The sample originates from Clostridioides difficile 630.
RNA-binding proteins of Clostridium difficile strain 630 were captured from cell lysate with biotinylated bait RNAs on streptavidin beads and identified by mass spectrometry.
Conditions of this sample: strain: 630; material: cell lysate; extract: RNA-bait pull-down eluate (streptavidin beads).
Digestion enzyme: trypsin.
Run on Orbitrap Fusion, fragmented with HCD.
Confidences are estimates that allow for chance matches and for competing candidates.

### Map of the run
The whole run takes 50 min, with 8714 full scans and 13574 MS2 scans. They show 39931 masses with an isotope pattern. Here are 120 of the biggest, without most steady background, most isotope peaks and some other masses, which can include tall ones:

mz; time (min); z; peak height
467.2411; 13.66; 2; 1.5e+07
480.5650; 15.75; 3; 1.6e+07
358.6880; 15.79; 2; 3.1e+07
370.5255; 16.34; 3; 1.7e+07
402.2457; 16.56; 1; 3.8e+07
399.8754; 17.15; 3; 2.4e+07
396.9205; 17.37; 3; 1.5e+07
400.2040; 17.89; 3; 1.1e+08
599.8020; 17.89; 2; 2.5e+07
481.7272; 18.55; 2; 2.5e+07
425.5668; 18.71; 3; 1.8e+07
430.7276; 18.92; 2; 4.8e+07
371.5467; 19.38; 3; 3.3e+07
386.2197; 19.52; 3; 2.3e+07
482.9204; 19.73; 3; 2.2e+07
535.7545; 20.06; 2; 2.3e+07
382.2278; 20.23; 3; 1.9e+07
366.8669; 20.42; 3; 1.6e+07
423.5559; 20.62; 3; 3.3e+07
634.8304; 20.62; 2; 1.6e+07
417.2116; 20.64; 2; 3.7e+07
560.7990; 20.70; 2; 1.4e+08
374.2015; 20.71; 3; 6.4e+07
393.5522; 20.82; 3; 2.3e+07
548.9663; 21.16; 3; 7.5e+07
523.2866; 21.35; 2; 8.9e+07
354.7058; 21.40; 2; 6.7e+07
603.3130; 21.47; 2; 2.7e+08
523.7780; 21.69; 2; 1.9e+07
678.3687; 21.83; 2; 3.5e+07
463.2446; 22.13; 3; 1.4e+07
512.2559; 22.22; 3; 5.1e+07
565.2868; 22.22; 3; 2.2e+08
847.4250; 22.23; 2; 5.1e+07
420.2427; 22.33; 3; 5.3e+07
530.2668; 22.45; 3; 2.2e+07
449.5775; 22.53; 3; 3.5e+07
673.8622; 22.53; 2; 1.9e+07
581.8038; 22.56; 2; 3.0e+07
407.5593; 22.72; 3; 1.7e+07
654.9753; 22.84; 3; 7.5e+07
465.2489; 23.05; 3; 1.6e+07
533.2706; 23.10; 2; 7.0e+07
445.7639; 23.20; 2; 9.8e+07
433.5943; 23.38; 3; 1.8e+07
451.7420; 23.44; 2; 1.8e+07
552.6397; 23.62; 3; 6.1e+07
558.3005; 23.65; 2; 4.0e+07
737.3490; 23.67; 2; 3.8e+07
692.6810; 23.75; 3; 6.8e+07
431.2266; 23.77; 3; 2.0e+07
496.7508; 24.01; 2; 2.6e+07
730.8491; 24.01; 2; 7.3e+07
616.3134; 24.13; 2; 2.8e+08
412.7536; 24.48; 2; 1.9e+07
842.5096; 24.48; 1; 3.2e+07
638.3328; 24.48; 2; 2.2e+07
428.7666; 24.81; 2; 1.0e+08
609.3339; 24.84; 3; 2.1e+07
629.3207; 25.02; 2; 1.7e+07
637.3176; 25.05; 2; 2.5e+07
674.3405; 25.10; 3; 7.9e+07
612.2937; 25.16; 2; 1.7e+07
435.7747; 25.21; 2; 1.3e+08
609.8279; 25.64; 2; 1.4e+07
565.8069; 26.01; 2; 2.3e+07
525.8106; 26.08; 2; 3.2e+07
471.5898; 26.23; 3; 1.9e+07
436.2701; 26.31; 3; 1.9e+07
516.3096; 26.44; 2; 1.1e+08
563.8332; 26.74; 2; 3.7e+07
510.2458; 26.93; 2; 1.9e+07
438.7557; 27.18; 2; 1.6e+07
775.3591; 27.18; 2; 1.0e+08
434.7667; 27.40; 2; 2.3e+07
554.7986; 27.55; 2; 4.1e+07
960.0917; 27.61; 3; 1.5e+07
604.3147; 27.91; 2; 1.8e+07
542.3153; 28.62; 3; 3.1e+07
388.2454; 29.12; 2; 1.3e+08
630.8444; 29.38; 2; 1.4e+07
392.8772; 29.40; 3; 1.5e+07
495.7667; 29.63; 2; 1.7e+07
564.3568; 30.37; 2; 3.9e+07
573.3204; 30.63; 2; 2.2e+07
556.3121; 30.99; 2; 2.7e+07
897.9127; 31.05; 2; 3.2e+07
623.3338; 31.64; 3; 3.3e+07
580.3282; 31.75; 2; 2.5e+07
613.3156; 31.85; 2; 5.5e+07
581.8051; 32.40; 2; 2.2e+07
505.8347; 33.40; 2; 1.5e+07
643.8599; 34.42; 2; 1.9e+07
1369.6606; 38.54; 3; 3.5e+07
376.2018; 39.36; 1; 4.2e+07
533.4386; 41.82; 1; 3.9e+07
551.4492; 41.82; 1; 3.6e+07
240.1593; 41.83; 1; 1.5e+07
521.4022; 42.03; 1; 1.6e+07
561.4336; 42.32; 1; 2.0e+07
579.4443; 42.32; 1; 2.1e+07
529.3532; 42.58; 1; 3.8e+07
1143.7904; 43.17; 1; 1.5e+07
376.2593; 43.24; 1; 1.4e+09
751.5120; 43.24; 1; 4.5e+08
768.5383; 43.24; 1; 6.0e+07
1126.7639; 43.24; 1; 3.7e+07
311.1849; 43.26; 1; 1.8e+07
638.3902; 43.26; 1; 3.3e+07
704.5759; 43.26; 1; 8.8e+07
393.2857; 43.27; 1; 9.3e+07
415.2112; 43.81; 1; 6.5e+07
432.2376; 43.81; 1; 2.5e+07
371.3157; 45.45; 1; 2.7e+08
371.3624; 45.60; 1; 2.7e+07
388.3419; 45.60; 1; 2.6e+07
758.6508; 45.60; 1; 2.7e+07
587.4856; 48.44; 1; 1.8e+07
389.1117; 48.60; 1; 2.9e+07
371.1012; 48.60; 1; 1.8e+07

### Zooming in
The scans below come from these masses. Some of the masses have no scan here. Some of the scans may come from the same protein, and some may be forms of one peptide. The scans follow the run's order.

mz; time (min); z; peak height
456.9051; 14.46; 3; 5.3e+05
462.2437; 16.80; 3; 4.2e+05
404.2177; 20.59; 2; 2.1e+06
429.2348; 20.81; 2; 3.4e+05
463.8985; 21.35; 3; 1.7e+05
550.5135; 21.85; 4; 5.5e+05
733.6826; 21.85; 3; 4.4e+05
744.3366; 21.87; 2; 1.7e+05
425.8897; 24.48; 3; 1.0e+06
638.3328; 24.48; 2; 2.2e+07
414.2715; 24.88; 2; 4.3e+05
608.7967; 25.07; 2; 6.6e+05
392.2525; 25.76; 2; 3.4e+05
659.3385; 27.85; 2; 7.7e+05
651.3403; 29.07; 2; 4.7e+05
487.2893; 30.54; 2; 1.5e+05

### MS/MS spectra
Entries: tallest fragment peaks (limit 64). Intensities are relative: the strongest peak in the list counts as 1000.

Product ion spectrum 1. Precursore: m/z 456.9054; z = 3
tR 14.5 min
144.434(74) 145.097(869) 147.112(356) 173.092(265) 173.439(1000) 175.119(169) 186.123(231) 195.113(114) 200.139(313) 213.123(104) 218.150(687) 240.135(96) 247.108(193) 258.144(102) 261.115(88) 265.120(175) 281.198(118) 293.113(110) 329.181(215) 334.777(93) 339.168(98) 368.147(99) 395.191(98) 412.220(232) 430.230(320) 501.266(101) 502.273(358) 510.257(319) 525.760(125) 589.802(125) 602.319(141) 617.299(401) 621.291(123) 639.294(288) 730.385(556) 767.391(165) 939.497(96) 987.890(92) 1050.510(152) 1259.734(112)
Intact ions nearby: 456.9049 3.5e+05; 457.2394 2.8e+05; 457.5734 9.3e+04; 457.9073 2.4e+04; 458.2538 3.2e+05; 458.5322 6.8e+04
Assignments: 147.112 is y(1)+; 218.150 is y(2)+; 510.257 is y(4)+; 639.294 is y(5)+; 767.391 is y(6)+; 173.092 is b(2)+; 430.230 is b(4)+; 602.319 is b(6)+; 200.139 is y(2)-H2O+; 329.181 is y(3)-H2O+; 621.291 is y(5)-H2O+; 1050.510 is y(9)-H2O+; 525.760 is y(9)-H2O++; 589.802 is y(10)-H2O++; 412.220 is b(4)-H2O+; 145.097 is a(2)+; 240.135 is internal KE-H2O; 258.144 is internal KE; 265.120 is internal EY-CO; 293.113 is internal EY
Suggested sequence: TAKETAKEYEAK - very high, 99%
Protein: Sporulation protein (CD630_27170, Q183F0)

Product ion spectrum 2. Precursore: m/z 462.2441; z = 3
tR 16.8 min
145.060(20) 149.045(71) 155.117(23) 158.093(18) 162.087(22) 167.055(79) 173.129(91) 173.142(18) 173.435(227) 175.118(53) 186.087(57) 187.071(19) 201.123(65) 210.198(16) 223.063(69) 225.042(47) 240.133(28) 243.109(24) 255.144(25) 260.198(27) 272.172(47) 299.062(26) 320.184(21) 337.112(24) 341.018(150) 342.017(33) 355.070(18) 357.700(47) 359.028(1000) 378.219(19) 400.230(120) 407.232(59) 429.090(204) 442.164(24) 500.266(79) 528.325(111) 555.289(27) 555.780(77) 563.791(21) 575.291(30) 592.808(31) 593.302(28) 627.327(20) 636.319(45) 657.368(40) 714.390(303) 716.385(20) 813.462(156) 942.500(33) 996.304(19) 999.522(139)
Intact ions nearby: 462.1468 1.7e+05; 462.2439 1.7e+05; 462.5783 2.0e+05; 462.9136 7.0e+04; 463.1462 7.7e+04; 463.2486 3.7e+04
Assignments: 175.118 is y(1)+; 272.172 is y(2)+; 400.230 is y(4)+; 528.325 is y(5)+; 657.368 is y(6)+; 714.390 is y(7)+; 357.700 is y(7)++; 813.462 is y(8)+; 407.232 is y(8)++; 942.500 is y(9)+; 999.522 is y(10)+; 500.266 is y(10)++; 592.808 is y(12)++; 636.319 is y(13)++; 201.123 is b(2)+; 158.093 is y(1)-NH3+; 255.144 is y(2)-NH3+; 320.184 is y(6)-H2O++; 555.289 is y(11)-H2O++; 555.780 is y(11)-NH3++; 240.133 is b(3)-H2O+; 173.129 is a(2)+; 145.060 is internal SG; 186.087 is internal GQ; 187.071 is internal GE; 243.109 is internal GQG
Suggested sequence: LSGQGEVGEKGAPR - very high, 99%
Protein: Chaperone protein DnaJ (dnaJ, Q182E7)

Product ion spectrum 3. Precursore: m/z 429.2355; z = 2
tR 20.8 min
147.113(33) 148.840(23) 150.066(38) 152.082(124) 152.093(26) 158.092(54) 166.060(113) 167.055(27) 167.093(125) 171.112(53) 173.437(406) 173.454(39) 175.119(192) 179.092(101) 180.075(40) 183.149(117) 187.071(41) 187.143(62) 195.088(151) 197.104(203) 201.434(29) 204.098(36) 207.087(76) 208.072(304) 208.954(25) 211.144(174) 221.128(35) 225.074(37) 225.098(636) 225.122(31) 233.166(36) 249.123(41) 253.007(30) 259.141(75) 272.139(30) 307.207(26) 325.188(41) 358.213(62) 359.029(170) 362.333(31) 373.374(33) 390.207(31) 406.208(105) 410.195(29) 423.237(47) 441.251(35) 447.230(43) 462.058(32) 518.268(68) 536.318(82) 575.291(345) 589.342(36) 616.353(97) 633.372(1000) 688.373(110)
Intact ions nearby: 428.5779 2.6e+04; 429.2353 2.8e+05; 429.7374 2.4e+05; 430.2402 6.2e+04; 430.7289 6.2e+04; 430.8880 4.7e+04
Assignments: 175.119 is y(1)+; 423.237 is y(3)+; 536.318 is y(4)+; 633.372 is y(5)+; 225.098 is b(2)+; 158.092 is y(1)-NH3+; 259.141 is y(2)-NH3+; 406.208 is y(3)-NH3+; 207.087 is b(2)-H2O+; 197.104 is a(2)+; 183.149 is internal PL-CO; 211.144 is internal PL; 221.128 is internal FT-CO; 249.123 is internal FT; 358.213 is internal PLF
Suggested sequence: SHPLFTR - high, 95%
Protein: Chaperone protein DnaJ (dnaJ, Q182E7)

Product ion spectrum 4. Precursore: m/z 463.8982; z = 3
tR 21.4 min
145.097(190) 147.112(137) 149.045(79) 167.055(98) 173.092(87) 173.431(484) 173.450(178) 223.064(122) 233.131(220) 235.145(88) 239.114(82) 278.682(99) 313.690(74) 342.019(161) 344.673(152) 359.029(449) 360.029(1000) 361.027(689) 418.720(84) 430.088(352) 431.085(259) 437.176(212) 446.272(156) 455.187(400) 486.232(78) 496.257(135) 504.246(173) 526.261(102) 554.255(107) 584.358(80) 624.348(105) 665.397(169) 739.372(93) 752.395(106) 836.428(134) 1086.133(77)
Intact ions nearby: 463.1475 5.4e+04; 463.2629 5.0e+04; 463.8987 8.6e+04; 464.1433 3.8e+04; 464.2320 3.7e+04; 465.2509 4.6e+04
Assignments: 147.112 is y(1)+; 496.257 is y(3)+; 624.348 is y(4)+; 739.372 is y(5)+; 836.428 is y(6)+; 418.720 is y(6)++; 239.114 is b(2)+; 455.187 is b(4)+; 554.255 is b(5)+; 437.176 is b(4)-H2O+; 526.261 is a(5)+; 504.246 is internal PDKY
Suggested sequence: HTTDVPDKYWK - very high, 99%
Protein: rRNA adenine N-6-methyltransferase (ermB, Q187X3)

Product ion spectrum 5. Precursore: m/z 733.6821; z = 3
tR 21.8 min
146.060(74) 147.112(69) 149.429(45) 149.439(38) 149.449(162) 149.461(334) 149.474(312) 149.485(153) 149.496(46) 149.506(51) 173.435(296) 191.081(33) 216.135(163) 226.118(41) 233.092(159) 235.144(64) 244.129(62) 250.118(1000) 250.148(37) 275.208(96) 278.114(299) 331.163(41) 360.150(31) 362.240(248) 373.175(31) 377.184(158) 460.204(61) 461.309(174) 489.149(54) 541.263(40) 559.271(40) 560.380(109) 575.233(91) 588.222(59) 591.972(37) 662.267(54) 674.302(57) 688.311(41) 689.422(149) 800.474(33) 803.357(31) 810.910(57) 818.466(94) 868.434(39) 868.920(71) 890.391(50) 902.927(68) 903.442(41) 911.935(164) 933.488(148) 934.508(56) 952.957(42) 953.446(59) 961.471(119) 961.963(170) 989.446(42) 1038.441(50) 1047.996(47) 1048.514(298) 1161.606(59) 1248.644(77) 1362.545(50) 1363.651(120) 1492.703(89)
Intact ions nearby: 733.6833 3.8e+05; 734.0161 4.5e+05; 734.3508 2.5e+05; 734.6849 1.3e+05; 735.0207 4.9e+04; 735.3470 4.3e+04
Assignments: 147.112 is y(1)+; 275.208 is y(2)+; 362.240 is y(3)+; 461.309 is y(4)+; 560.380 is y(5)+; 689.422 is y(6)+; 818.466 is y(7)+; 933.488 is y(8)+; 1048.514 is y(9)+; 1161.606 is y(10)+; 1248.644 is y(11)+; 1363.651 is y(12)+; 1492.703 is y(13)+; 810.910 is y(14)++; 911.935 is y(16)++; 961.471 is y(17)++; 278.114 is b(2)+; 377.184 is b(3)+; 1038.441 is b(9)+; 902.927 is y(16)-H2O++; 952.957 is y(17)-NH3++; 360.150 is b(3)-NH3+; 250.118 is a(2)+; 216.135 is internal SK; 244.129 is internal DK; 331.163 is internal SDK; 373.175 is internal DKE; 460.204 is internal SDKE; 489.149 is internal DDEE
Suggested sequence: NYVSDKEDSLDDEEVVSKK - very high, 99%
Protein: Sporulation protein (CD630_27170, Q183F0)

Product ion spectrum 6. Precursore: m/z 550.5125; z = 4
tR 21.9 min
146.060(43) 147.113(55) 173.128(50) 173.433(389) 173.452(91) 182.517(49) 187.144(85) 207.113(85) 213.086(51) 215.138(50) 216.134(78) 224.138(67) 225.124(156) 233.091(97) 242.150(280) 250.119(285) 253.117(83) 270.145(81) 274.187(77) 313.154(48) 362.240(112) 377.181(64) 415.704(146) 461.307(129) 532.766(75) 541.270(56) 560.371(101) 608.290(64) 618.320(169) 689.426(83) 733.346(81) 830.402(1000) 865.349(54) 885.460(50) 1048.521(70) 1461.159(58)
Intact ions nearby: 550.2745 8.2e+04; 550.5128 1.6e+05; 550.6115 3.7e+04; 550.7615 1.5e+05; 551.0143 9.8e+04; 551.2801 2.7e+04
Same neutral mass as scan 5, in a different charge state and at about the same time. Recurring here: that scan's b(3)+, y(1)+, y(3)+, y(4)+, y(5)+, y(6)+ and y(9)+.
Assignments: 147.113 is y(1)+; 362.240 is y(3)+; 461.307 is y(4)+; 560.371 is y(5)+; 689.426 is y(6)+; 1048.521 is y(9)+; 608.290 is y(16)+++; 377.181 is b(3)+; 250.119 is a(2)+
Suggested sequence: NYVSDKEDSLDDEEVVSKK - high, 90%
Protein: Sporulation protein (CD630_27170, Q183F0)

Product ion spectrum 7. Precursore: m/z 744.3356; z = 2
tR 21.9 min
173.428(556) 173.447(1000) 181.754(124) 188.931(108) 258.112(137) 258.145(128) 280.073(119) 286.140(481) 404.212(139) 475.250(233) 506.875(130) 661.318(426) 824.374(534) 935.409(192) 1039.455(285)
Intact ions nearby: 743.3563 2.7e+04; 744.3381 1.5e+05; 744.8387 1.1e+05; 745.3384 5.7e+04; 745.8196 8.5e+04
Assignments: 404.212 is y(3)+; 475.250 is y(4)+; 661.318 is y(6)+; 824.374 is y(7)+; 1039.455 is y(9)+; 286.140 is b(3)+; 935.409 is y(8)-NH3+; 258.145 is a(3)+
Suggested sequence: IGDYSQYGEAQEK - very high, 99%
Protein: Sporulation protein (CD630_27170, Q183F0)

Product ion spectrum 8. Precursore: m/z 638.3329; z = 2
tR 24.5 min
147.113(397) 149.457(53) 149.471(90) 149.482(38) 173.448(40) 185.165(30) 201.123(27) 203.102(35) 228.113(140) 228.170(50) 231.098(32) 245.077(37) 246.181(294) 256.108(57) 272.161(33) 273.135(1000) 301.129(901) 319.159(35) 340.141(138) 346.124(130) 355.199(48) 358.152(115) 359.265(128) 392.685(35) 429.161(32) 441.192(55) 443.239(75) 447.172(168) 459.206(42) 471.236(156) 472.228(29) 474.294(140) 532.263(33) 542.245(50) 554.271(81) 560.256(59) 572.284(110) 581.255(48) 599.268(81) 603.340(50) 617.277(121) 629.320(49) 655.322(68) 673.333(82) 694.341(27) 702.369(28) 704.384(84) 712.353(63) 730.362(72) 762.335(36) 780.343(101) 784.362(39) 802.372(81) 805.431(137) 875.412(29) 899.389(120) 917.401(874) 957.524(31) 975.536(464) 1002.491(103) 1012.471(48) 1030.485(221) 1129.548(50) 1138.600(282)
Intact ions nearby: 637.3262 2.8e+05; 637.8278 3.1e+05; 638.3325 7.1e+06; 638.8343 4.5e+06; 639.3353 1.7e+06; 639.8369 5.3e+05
Assignments: 147.113 is y(1)+; 246.181 is y(2)+; 359.265 is y(3)+; 474.294 is y(4)+; 603.340 is y(5)+; 704.384 is y(6)+; 805.431 is y(7)+; 975.536 is y(9)+; 1138.600 is y(10)+; 301.129 is b(2)+; 358.152 is b(3)+; 471.236 is b(4)+; 572.284 is b(5)+; 673.333 is b(6)+; 802.372 is b(7)+; 917.401 is b(8)+; 459.206 is b(8)++; 1030.485 is b(9)+; 1129.548 is b(10)+; 228.170 is y(2)-H2O+; 957.524 is y(9)-H2O+; 340.141 is b(3)-H2O+; 554.271 is b(5)-H2O+; 655.322 is b(6)-H2O+; 784.362 is b(7)-H2O+; 392.685 is b(7)-H2O++; 899.389 is b(8)-H2O+; 1012.471 is b(9)-H2O+; 273.135 is a(2)+; 443.239 is a(4)+; 1002.491 is a(9)+; 203.102 is internal TT; 231.098 is internal TE; 245.077 is internal ED; 272.161 is internal GLT; 346.124 is internal TED; 447.172 is internal TTED
Suggested sequence: HYGLTTEDIVK - very high, 99%
Protein: Transketolase, central and C-terminal (Sedoheptulose-7-phosphate:D-glyceraldehyde-3-phosphate glycolaldehydetransferase) (tkt', Q185J5)

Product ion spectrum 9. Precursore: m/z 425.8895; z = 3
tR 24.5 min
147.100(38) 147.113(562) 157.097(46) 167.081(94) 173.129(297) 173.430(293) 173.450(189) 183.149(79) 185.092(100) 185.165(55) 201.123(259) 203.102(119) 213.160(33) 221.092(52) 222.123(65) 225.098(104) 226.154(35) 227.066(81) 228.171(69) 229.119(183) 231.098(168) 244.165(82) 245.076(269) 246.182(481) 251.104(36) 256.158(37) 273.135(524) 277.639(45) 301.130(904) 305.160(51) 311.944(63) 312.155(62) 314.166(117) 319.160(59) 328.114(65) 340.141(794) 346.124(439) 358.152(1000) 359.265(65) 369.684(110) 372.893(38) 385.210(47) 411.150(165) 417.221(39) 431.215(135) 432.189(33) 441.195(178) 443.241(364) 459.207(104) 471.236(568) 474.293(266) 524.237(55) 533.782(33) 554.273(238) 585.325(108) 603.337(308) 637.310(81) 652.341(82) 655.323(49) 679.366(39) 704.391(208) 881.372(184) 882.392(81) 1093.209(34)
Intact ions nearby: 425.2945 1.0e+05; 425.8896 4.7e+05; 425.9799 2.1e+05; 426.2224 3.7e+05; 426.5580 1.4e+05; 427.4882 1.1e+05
Same neutral mass as scan 8, in a different charge state and at about the same time. Recurring here: scan 8's b(4)+, b(8)++, y(1)+, y(2)+, y(3)+, y(4)+, y(5)+ and y(6)+.
Assignments: 147.113 is y(1)+; 246.182 is y(2)+; 359.265 is y(3)+; 474.293 is y(4)+; 603.337 is y(5)+; 704.391 is y(6)+; 301.130 is b(2)+; 358.152 is b(3)+; 471.236 is b(4)+; 459.207 is b(8)++; 228.171 is y(2)-H2O+; 585.325 is y(5)-H2O+; 340.141 is b(3)-H2O+; 554.273 is b(5)-H2O+; 277.639 is b(5)-H2O++; 655.323 is b(6)-H2O+; 273.135 is a(2)+; 443.241 is a(4)+; 185.092 is internal TT-H2O; 185.165 is internal IV-CO; 201.123 is internal DI-CO; 203.102 is internal TT; 213.160 is internal IV; 221.092 is internal YG; 227.066 is internal ED-H2O; 229.119 is internal DI; 231.098 is internal TE; 245.076 is internal ED; 328.114 is internal TED-H2O; 346.124 is internal TED
Suggested sequence: HYGLTTEDIVK - very high, 99%
Protein: Transketolase, central and C-terminal (Sedoheptulose-7-phosphate:D-glyceraldehyde-3-phosphate glycolaldehydetransferase) (tkt', Q185J5)

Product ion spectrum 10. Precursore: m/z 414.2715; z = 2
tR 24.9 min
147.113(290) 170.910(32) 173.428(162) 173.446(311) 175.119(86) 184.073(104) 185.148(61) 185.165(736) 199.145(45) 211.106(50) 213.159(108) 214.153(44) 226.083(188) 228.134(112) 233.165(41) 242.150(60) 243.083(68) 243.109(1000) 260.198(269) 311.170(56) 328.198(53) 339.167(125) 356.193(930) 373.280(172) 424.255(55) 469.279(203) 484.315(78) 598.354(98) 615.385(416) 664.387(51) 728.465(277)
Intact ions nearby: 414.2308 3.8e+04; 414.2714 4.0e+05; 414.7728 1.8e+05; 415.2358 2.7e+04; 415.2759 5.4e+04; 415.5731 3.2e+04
Assignments: 147.113 is y(1)+; 260.198 is y(2)+; 373.280 is y(3)+; 615.385 is y(5)+; 728.465 is y(6)+; 213.159 is b(2)+; 484.315 is y(4)-NH3+; 598.354 is y(5)-NH3+; 185.165 is a(2)+; 356.193 is internal LNQ; 469.279 is internal LNQI
Suggested sequence: VLNQIIK - high, 85%
Protein: rRNA adenine N-6-methyltransferase (ermB, Q187X3)

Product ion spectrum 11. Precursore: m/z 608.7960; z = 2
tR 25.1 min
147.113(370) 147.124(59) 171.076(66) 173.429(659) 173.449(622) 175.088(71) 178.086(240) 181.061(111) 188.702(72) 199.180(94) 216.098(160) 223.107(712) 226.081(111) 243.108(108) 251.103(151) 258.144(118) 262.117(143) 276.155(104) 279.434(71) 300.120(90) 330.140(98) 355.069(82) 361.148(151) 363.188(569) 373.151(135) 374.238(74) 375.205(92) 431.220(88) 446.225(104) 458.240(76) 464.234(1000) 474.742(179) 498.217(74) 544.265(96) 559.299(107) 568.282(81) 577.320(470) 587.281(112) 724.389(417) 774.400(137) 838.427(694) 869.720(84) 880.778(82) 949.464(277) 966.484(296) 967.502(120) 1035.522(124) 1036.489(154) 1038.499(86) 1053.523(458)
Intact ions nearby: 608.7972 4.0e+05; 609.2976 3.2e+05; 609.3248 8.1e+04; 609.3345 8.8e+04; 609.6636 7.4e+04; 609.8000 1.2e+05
Assignments: 147.113 is y(1)+; 276.155 is y(2)+; 363.188 is y(3)+; 464.234 is y(4)+; 577.320 is y(5)+; 724.389 is y(6)+; 838.427 is y(7)+; 966.484 is y(8)+; 1053.523 is y(9)+; 251.103 is b(2)+; 258.144 is y(2)-H2O+; 446.225 is y(4)-H2O+; 949.464 is y(8)-NH3+; 474.742 is y(8)-H2O++; 1036.489 is y(9)-NH3+; 361.148 is b(3)-H2O+; 223.107 is a(2)+; 216.098 is internal SQ; 243.108 is internal QN; 262.117 is internal NF; 330.140 is internal SQN; 375.205 is internal NFL
Suggested sequence: YSQNFLTSEK - very high, 99%
Protein: rRNA adenine N-6-methyltransferase (ermB, Q187X3)

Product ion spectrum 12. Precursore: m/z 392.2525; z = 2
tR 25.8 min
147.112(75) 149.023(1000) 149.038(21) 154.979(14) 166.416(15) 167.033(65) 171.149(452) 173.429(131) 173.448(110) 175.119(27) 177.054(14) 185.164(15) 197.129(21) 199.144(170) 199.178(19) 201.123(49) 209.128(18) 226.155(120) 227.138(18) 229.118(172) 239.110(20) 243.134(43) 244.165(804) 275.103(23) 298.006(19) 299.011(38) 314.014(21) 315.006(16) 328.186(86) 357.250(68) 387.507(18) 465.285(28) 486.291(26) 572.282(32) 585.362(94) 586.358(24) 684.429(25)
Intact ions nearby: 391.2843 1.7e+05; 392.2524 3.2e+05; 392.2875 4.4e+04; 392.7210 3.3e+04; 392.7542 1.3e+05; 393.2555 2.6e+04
Assignments: 147.112 is y(1)+; 244.165 is y(2)+; 357.250 is y(3)+; 486.291 is y(4)+; 585.362 is y(5)+; 684.429 is y(6)+; 199.144 is b(2)+; 226.155 is y(2)-H2O+; 227.138 is y(2)-NH3+; 171.149 is a(2)+; 201.123 is internal VE-CO; 229.118 is internal VE; 243.134 is internal EI; 328.186 is internal VVE
Suggested sequence: VVVEIPK - very high, 99%
Protein: Chaperone protein DnaJ (dnaJ, Q182E7)

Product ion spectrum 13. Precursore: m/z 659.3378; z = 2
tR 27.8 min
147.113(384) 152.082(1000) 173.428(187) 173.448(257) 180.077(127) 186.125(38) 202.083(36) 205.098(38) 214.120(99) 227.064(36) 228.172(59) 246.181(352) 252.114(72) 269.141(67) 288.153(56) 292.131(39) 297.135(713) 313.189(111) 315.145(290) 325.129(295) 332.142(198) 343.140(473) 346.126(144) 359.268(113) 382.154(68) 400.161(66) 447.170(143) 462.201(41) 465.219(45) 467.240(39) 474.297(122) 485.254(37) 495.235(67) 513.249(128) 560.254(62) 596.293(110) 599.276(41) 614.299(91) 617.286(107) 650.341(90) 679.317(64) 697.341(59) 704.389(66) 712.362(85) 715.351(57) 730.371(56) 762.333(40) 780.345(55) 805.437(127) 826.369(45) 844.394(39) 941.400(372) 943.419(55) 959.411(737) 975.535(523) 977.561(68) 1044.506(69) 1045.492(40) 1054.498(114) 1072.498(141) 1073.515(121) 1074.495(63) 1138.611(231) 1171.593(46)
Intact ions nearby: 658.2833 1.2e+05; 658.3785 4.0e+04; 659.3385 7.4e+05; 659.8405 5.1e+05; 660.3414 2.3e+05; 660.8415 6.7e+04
Compared with scan 8, this peptide measures about 42.01 Da heavier. Shared peaks include scan 8's y(1)+, y(2)+, y(3)+, y(4)+, y(6)+, y(7)+, y(9)+ and y(10)+. Moved by the same mass: scan 8's b(2)+ to 343.140, b(3)+ to 400.161, b(4)+ to 513.249, b(5)+ to 614.299, b(6)+ to 715.351.
Assignments: 147.113 is y(1)+; 246.181 is y(2)+; 359.268 is y(3)+; 474.297 is y(4)+; 704.389 is y(6)+; 805.437 is y(7)+; 975.535 is y(9)+; 1138.611 is y(10)+; 180.077 is b(1)+; 343.140 is b(2)+; 400.161 is b(3)+; 513.249 is b(4)+; 614.299 is b(5)+; 715.351 is b(6)+; 844.394 is b(7)+; 959.411 is b(8)+; 1072.498 is b(9)+; 1171.593 is b(10)+; 228.172 is y(2)-H2O+; 325.129 is b(2)-H2O+; 382.154 is b(3)-H2O+; 495.235 is b(4)-H2O+; 596.293 is b(5)-H2O+; 697.341 is b(6)-H2O+; 826.369 is b(7)-H2O+; 941.400 is b(8)-H2O+; 1054.498 is b(9)-H2O+; 152.082 is a(1)+; 315.145 is a(2)+; 485.254 is a(4)+; 1044.506 is a(9)+; 650.341 is precursor-H2O++; 346.126 is internal TED
Suggested sequence: [+42.0106]-HYGLTTEDIVK - high, 85%
Protein: Transketolase, central and C-terminal (Sedoheptulose-7-phosphate:D-glyceraldehyde-3-phosphate glycolaldehydetransferase) (tkt', Q185J5)

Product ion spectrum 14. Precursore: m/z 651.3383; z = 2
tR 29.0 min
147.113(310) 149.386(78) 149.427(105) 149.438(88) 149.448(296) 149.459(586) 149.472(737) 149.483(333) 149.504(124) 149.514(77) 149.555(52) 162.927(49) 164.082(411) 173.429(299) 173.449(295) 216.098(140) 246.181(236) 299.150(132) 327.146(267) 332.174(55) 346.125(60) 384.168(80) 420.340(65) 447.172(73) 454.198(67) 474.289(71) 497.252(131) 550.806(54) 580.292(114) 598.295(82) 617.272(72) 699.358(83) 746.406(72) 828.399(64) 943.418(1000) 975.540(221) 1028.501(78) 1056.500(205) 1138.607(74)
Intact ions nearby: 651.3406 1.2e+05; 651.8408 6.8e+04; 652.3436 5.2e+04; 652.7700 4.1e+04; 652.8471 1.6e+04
Against scan 8, this peptide measures about 26.01 Da heavier. The peaks in common include scan 8's y(1)+, y(2)+, y(4)+, y(9)+ and y(10)+. Moved by the same mass: that scan's b(2)+ to 327.146, b(3)+ to 384.168, b(4)+ to 497.252, b(5)+ to 598.295, b(7)+ to 828.399.
Assignments: 147.113 is y(1)+; 246.181 is y(2)+; 474.289 is y(4)+; 975.540 is y(9)+; 1138.607 is y(10)+; 164.082 is b(1)+; 327.146 is b(2)+; 384.168 is b(3)+; 497.252 is b(4)+; 598.295 is b(5)+; 828.399 is b(7)+; 943.418 is b(8)+; 1056.500 is b(9)+; 580.292 is b(5)-H2O+; 299.150 is a(2)+; 1028.501 is a(9)+; 346.125 is internal TED; 447.172 is internal TTED
Suggested sequence: [+26.0157]-HYGLTTEDIVK - high, 85%
Protein: Transketolase, central and C-terminal (Sedoheptulose-7-phosphate:D-glyceraldehyde-3-phosphate glycolaldehydetransferase) (tkt', Q185J5)

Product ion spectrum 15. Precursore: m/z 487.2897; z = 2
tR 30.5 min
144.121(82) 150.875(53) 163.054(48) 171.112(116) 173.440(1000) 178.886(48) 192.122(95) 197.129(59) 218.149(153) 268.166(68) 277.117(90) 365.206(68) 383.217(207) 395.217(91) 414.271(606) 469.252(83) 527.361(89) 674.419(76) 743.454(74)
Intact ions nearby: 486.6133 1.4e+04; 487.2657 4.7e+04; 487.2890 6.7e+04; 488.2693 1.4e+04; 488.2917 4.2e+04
Assignments: 218.149 is y(2)+; 414.271 is y(4)+; 527.361 is y(5)+; 674.419 is y(6)+; 171.112 is b(2)+; 268.166 is internal PVA
Suggested sequence: GIEFIPVAK - very high, 99%
Protein: Transcriptional regulator, LysR family (CD630_27110, Q183E6)

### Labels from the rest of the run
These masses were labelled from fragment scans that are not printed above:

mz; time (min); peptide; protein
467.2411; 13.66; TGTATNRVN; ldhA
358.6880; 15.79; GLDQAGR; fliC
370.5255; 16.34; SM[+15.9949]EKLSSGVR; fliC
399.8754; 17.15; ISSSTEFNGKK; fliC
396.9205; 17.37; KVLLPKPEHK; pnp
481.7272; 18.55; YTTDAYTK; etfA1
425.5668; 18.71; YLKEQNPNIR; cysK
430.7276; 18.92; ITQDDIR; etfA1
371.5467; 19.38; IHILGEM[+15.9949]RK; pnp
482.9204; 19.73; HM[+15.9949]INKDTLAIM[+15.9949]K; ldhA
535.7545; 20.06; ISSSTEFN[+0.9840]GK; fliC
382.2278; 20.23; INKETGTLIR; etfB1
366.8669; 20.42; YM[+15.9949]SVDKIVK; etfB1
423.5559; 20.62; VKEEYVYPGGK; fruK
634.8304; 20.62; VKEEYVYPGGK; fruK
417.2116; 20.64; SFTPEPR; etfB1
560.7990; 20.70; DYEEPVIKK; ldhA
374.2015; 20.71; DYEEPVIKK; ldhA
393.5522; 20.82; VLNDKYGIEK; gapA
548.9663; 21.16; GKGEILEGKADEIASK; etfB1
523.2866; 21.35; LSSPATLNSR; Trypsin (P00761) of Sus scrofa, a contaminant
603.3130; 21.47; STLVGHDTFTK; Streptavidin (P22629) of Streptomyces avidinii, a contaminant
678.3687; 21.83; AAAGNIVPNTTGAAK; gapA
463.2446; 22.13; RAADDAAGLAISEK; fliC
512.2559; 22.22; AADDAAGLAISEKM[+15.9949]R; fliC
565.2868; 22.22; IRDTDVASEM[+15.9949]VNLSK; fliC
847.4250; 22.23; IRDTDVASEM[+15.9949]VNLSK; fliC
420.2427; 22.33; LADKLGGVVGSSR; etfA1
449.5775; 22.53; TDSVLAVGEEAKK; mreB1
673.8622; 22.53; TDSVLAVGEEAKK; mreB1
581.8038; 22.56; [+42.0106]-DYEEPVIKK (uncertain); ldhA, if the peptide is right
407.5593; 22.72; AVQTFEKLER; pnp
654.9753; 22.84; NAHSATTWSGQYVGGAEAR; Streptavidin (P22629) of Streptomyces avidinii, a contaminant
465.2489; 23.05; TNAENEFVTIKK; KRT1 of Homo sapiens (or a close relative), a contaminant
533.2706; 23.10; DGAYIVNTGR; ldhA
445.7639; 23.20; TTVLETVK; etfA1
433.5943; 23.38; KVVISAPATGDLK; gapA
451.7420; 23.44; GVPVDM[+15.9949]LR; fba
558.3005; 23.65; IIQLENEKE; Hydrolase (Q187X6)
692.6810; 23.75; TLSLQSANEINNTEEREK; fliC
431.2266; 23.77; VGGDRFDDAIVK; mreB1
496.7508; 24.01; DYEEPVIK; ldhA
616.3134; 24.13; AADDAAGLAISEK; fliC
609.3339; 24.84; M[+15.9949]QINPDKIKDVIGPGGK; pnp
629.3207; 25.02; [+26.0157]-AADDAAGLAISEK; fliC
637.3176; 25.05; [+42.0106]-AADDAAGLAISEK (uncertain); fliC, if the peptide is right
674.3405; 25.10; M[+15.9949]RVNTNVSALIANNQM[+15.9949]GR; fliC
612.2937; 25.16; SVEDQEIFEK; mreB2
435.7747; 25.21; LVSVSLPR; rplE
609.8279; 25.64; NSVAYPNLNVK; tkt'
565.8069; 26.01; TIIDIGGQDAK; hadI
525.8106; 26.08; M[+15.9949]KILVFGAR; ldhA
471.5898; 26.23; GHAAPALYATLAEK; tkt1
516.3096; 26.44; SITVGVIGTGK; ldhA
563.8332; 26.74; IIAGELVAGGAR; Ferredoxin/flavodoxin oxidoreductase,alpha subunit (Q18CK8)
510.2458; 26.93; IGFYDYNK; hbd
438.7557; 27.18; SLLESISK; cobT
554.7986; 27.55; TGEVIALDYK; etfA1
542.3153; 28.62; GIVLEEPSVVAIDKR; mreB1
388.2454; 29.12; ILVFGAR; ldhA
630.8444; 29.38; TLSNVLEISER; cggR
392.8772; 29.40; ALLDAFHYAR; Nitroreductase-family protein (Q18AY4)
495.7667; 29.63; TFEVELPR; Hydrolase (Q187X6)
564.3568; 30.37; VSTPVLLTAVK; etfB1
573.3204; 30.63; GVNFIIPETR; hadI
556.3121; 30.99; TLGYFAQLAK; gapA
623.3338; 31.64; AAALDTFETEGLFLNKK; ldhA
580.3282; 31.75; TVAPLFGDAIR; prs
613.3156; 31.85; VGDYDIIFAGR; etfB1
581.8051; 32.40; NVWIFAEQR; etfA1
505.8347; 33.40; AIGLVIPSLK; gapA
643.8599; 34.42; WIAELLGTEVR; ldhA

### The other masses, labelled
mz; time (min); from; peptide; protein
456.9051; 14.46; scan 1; TAKETAKEYEAK; Sporulation protein (Q183F0)
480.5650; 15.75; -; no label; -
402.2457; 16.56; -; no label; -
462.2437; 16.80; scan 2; LSGQGEVGEKGAPR; dnaJ
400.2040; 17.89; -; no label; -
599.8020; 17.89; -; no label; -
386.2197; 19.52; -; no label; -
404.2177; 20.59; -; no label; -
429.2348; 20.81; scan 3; SHPLFTR; dnaJ
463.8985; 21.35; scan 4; HTTDVPDKYWK; ermB
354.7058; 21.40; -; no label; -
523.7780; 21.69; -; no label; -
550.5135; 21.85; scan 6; NYVSDKEDSLDDEEVVSKK; Sporulation protein (Q183F0)
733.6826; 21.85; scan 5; NYVSDKEDSLDDEEVVSKK; Sporulation protein (Q183F0)
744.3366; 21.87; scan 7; IGDYSQYGEAQEK; Sporulation protein (Q183F0)
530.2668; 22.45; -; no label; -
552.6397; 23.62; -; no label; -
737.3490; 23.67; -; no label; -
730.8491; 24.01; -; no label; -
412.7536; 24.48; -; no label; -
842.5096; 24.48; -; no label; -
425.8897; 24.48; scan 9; HYGLTTEDIVK; tkt'
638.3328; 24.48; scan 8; HYGLTTEDIVK; tkt'
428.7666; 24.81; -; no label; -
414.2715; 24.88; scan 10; VLNQIIK; ermB
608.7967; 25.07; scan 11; YSQNFLTSEK; ermB
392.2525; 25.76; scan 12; VVVEIPK; dnaJ
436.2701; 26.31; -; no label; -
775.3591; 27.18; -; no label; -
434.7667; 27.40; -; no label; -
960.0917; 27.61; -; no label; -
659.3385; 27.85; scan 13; [+42.0106]-HYGLTTEDIVK; tkt'
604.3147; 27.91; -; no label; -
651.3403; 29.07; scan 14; [+26.0157]-HYGLTTEDIVK; tkt'
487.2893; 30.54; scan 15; GIEFIPVAK; Transcriptional regulator, LysR family (Q183E6)
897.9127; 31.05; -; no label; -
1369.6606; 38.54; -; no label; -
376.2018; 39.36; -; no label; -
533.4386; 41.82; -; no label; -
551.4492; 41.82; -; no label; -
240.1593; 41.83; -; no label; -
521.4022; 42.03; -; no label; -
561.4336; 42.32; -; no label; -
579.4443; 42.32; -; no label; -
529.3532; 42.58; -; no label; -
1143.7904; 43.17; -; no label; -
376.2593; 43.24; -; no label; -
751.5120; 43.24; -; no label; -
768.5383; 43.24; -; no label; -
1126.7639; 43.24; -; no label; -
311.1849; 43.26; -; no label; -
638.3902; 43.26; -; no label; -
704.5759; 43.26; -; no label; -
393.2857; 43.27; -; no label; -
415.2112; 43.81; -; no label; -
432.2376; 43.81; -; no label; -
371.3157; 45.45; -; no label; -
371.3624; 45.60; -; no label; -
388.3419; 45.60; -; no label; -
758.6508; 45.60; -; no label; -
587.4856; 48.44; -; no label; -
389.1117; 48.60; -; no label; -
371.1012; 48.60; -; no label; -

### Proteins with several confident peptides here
- Scans 1, 5, 6 and 7: 3 peptides of Sporulation protein (CD630_27170, Q183F0). These scans cover residues 605-623, 733-744 and 761-773 of its 847 residues.
- Scans 2, 3 and 12: 3 peptides of Chaperone protein DnaJ (dnaJ, Q182E7). These scans cover residues 242-255, 266-272 and 339-345 of its 384 residues.
- Scans 4, 10 and 11: 3 peptides of rRNA adenine N-6-methyltransferase (ermB, Q187X3). These scans cover residues 7-23 and 178-188 of its 245 residues.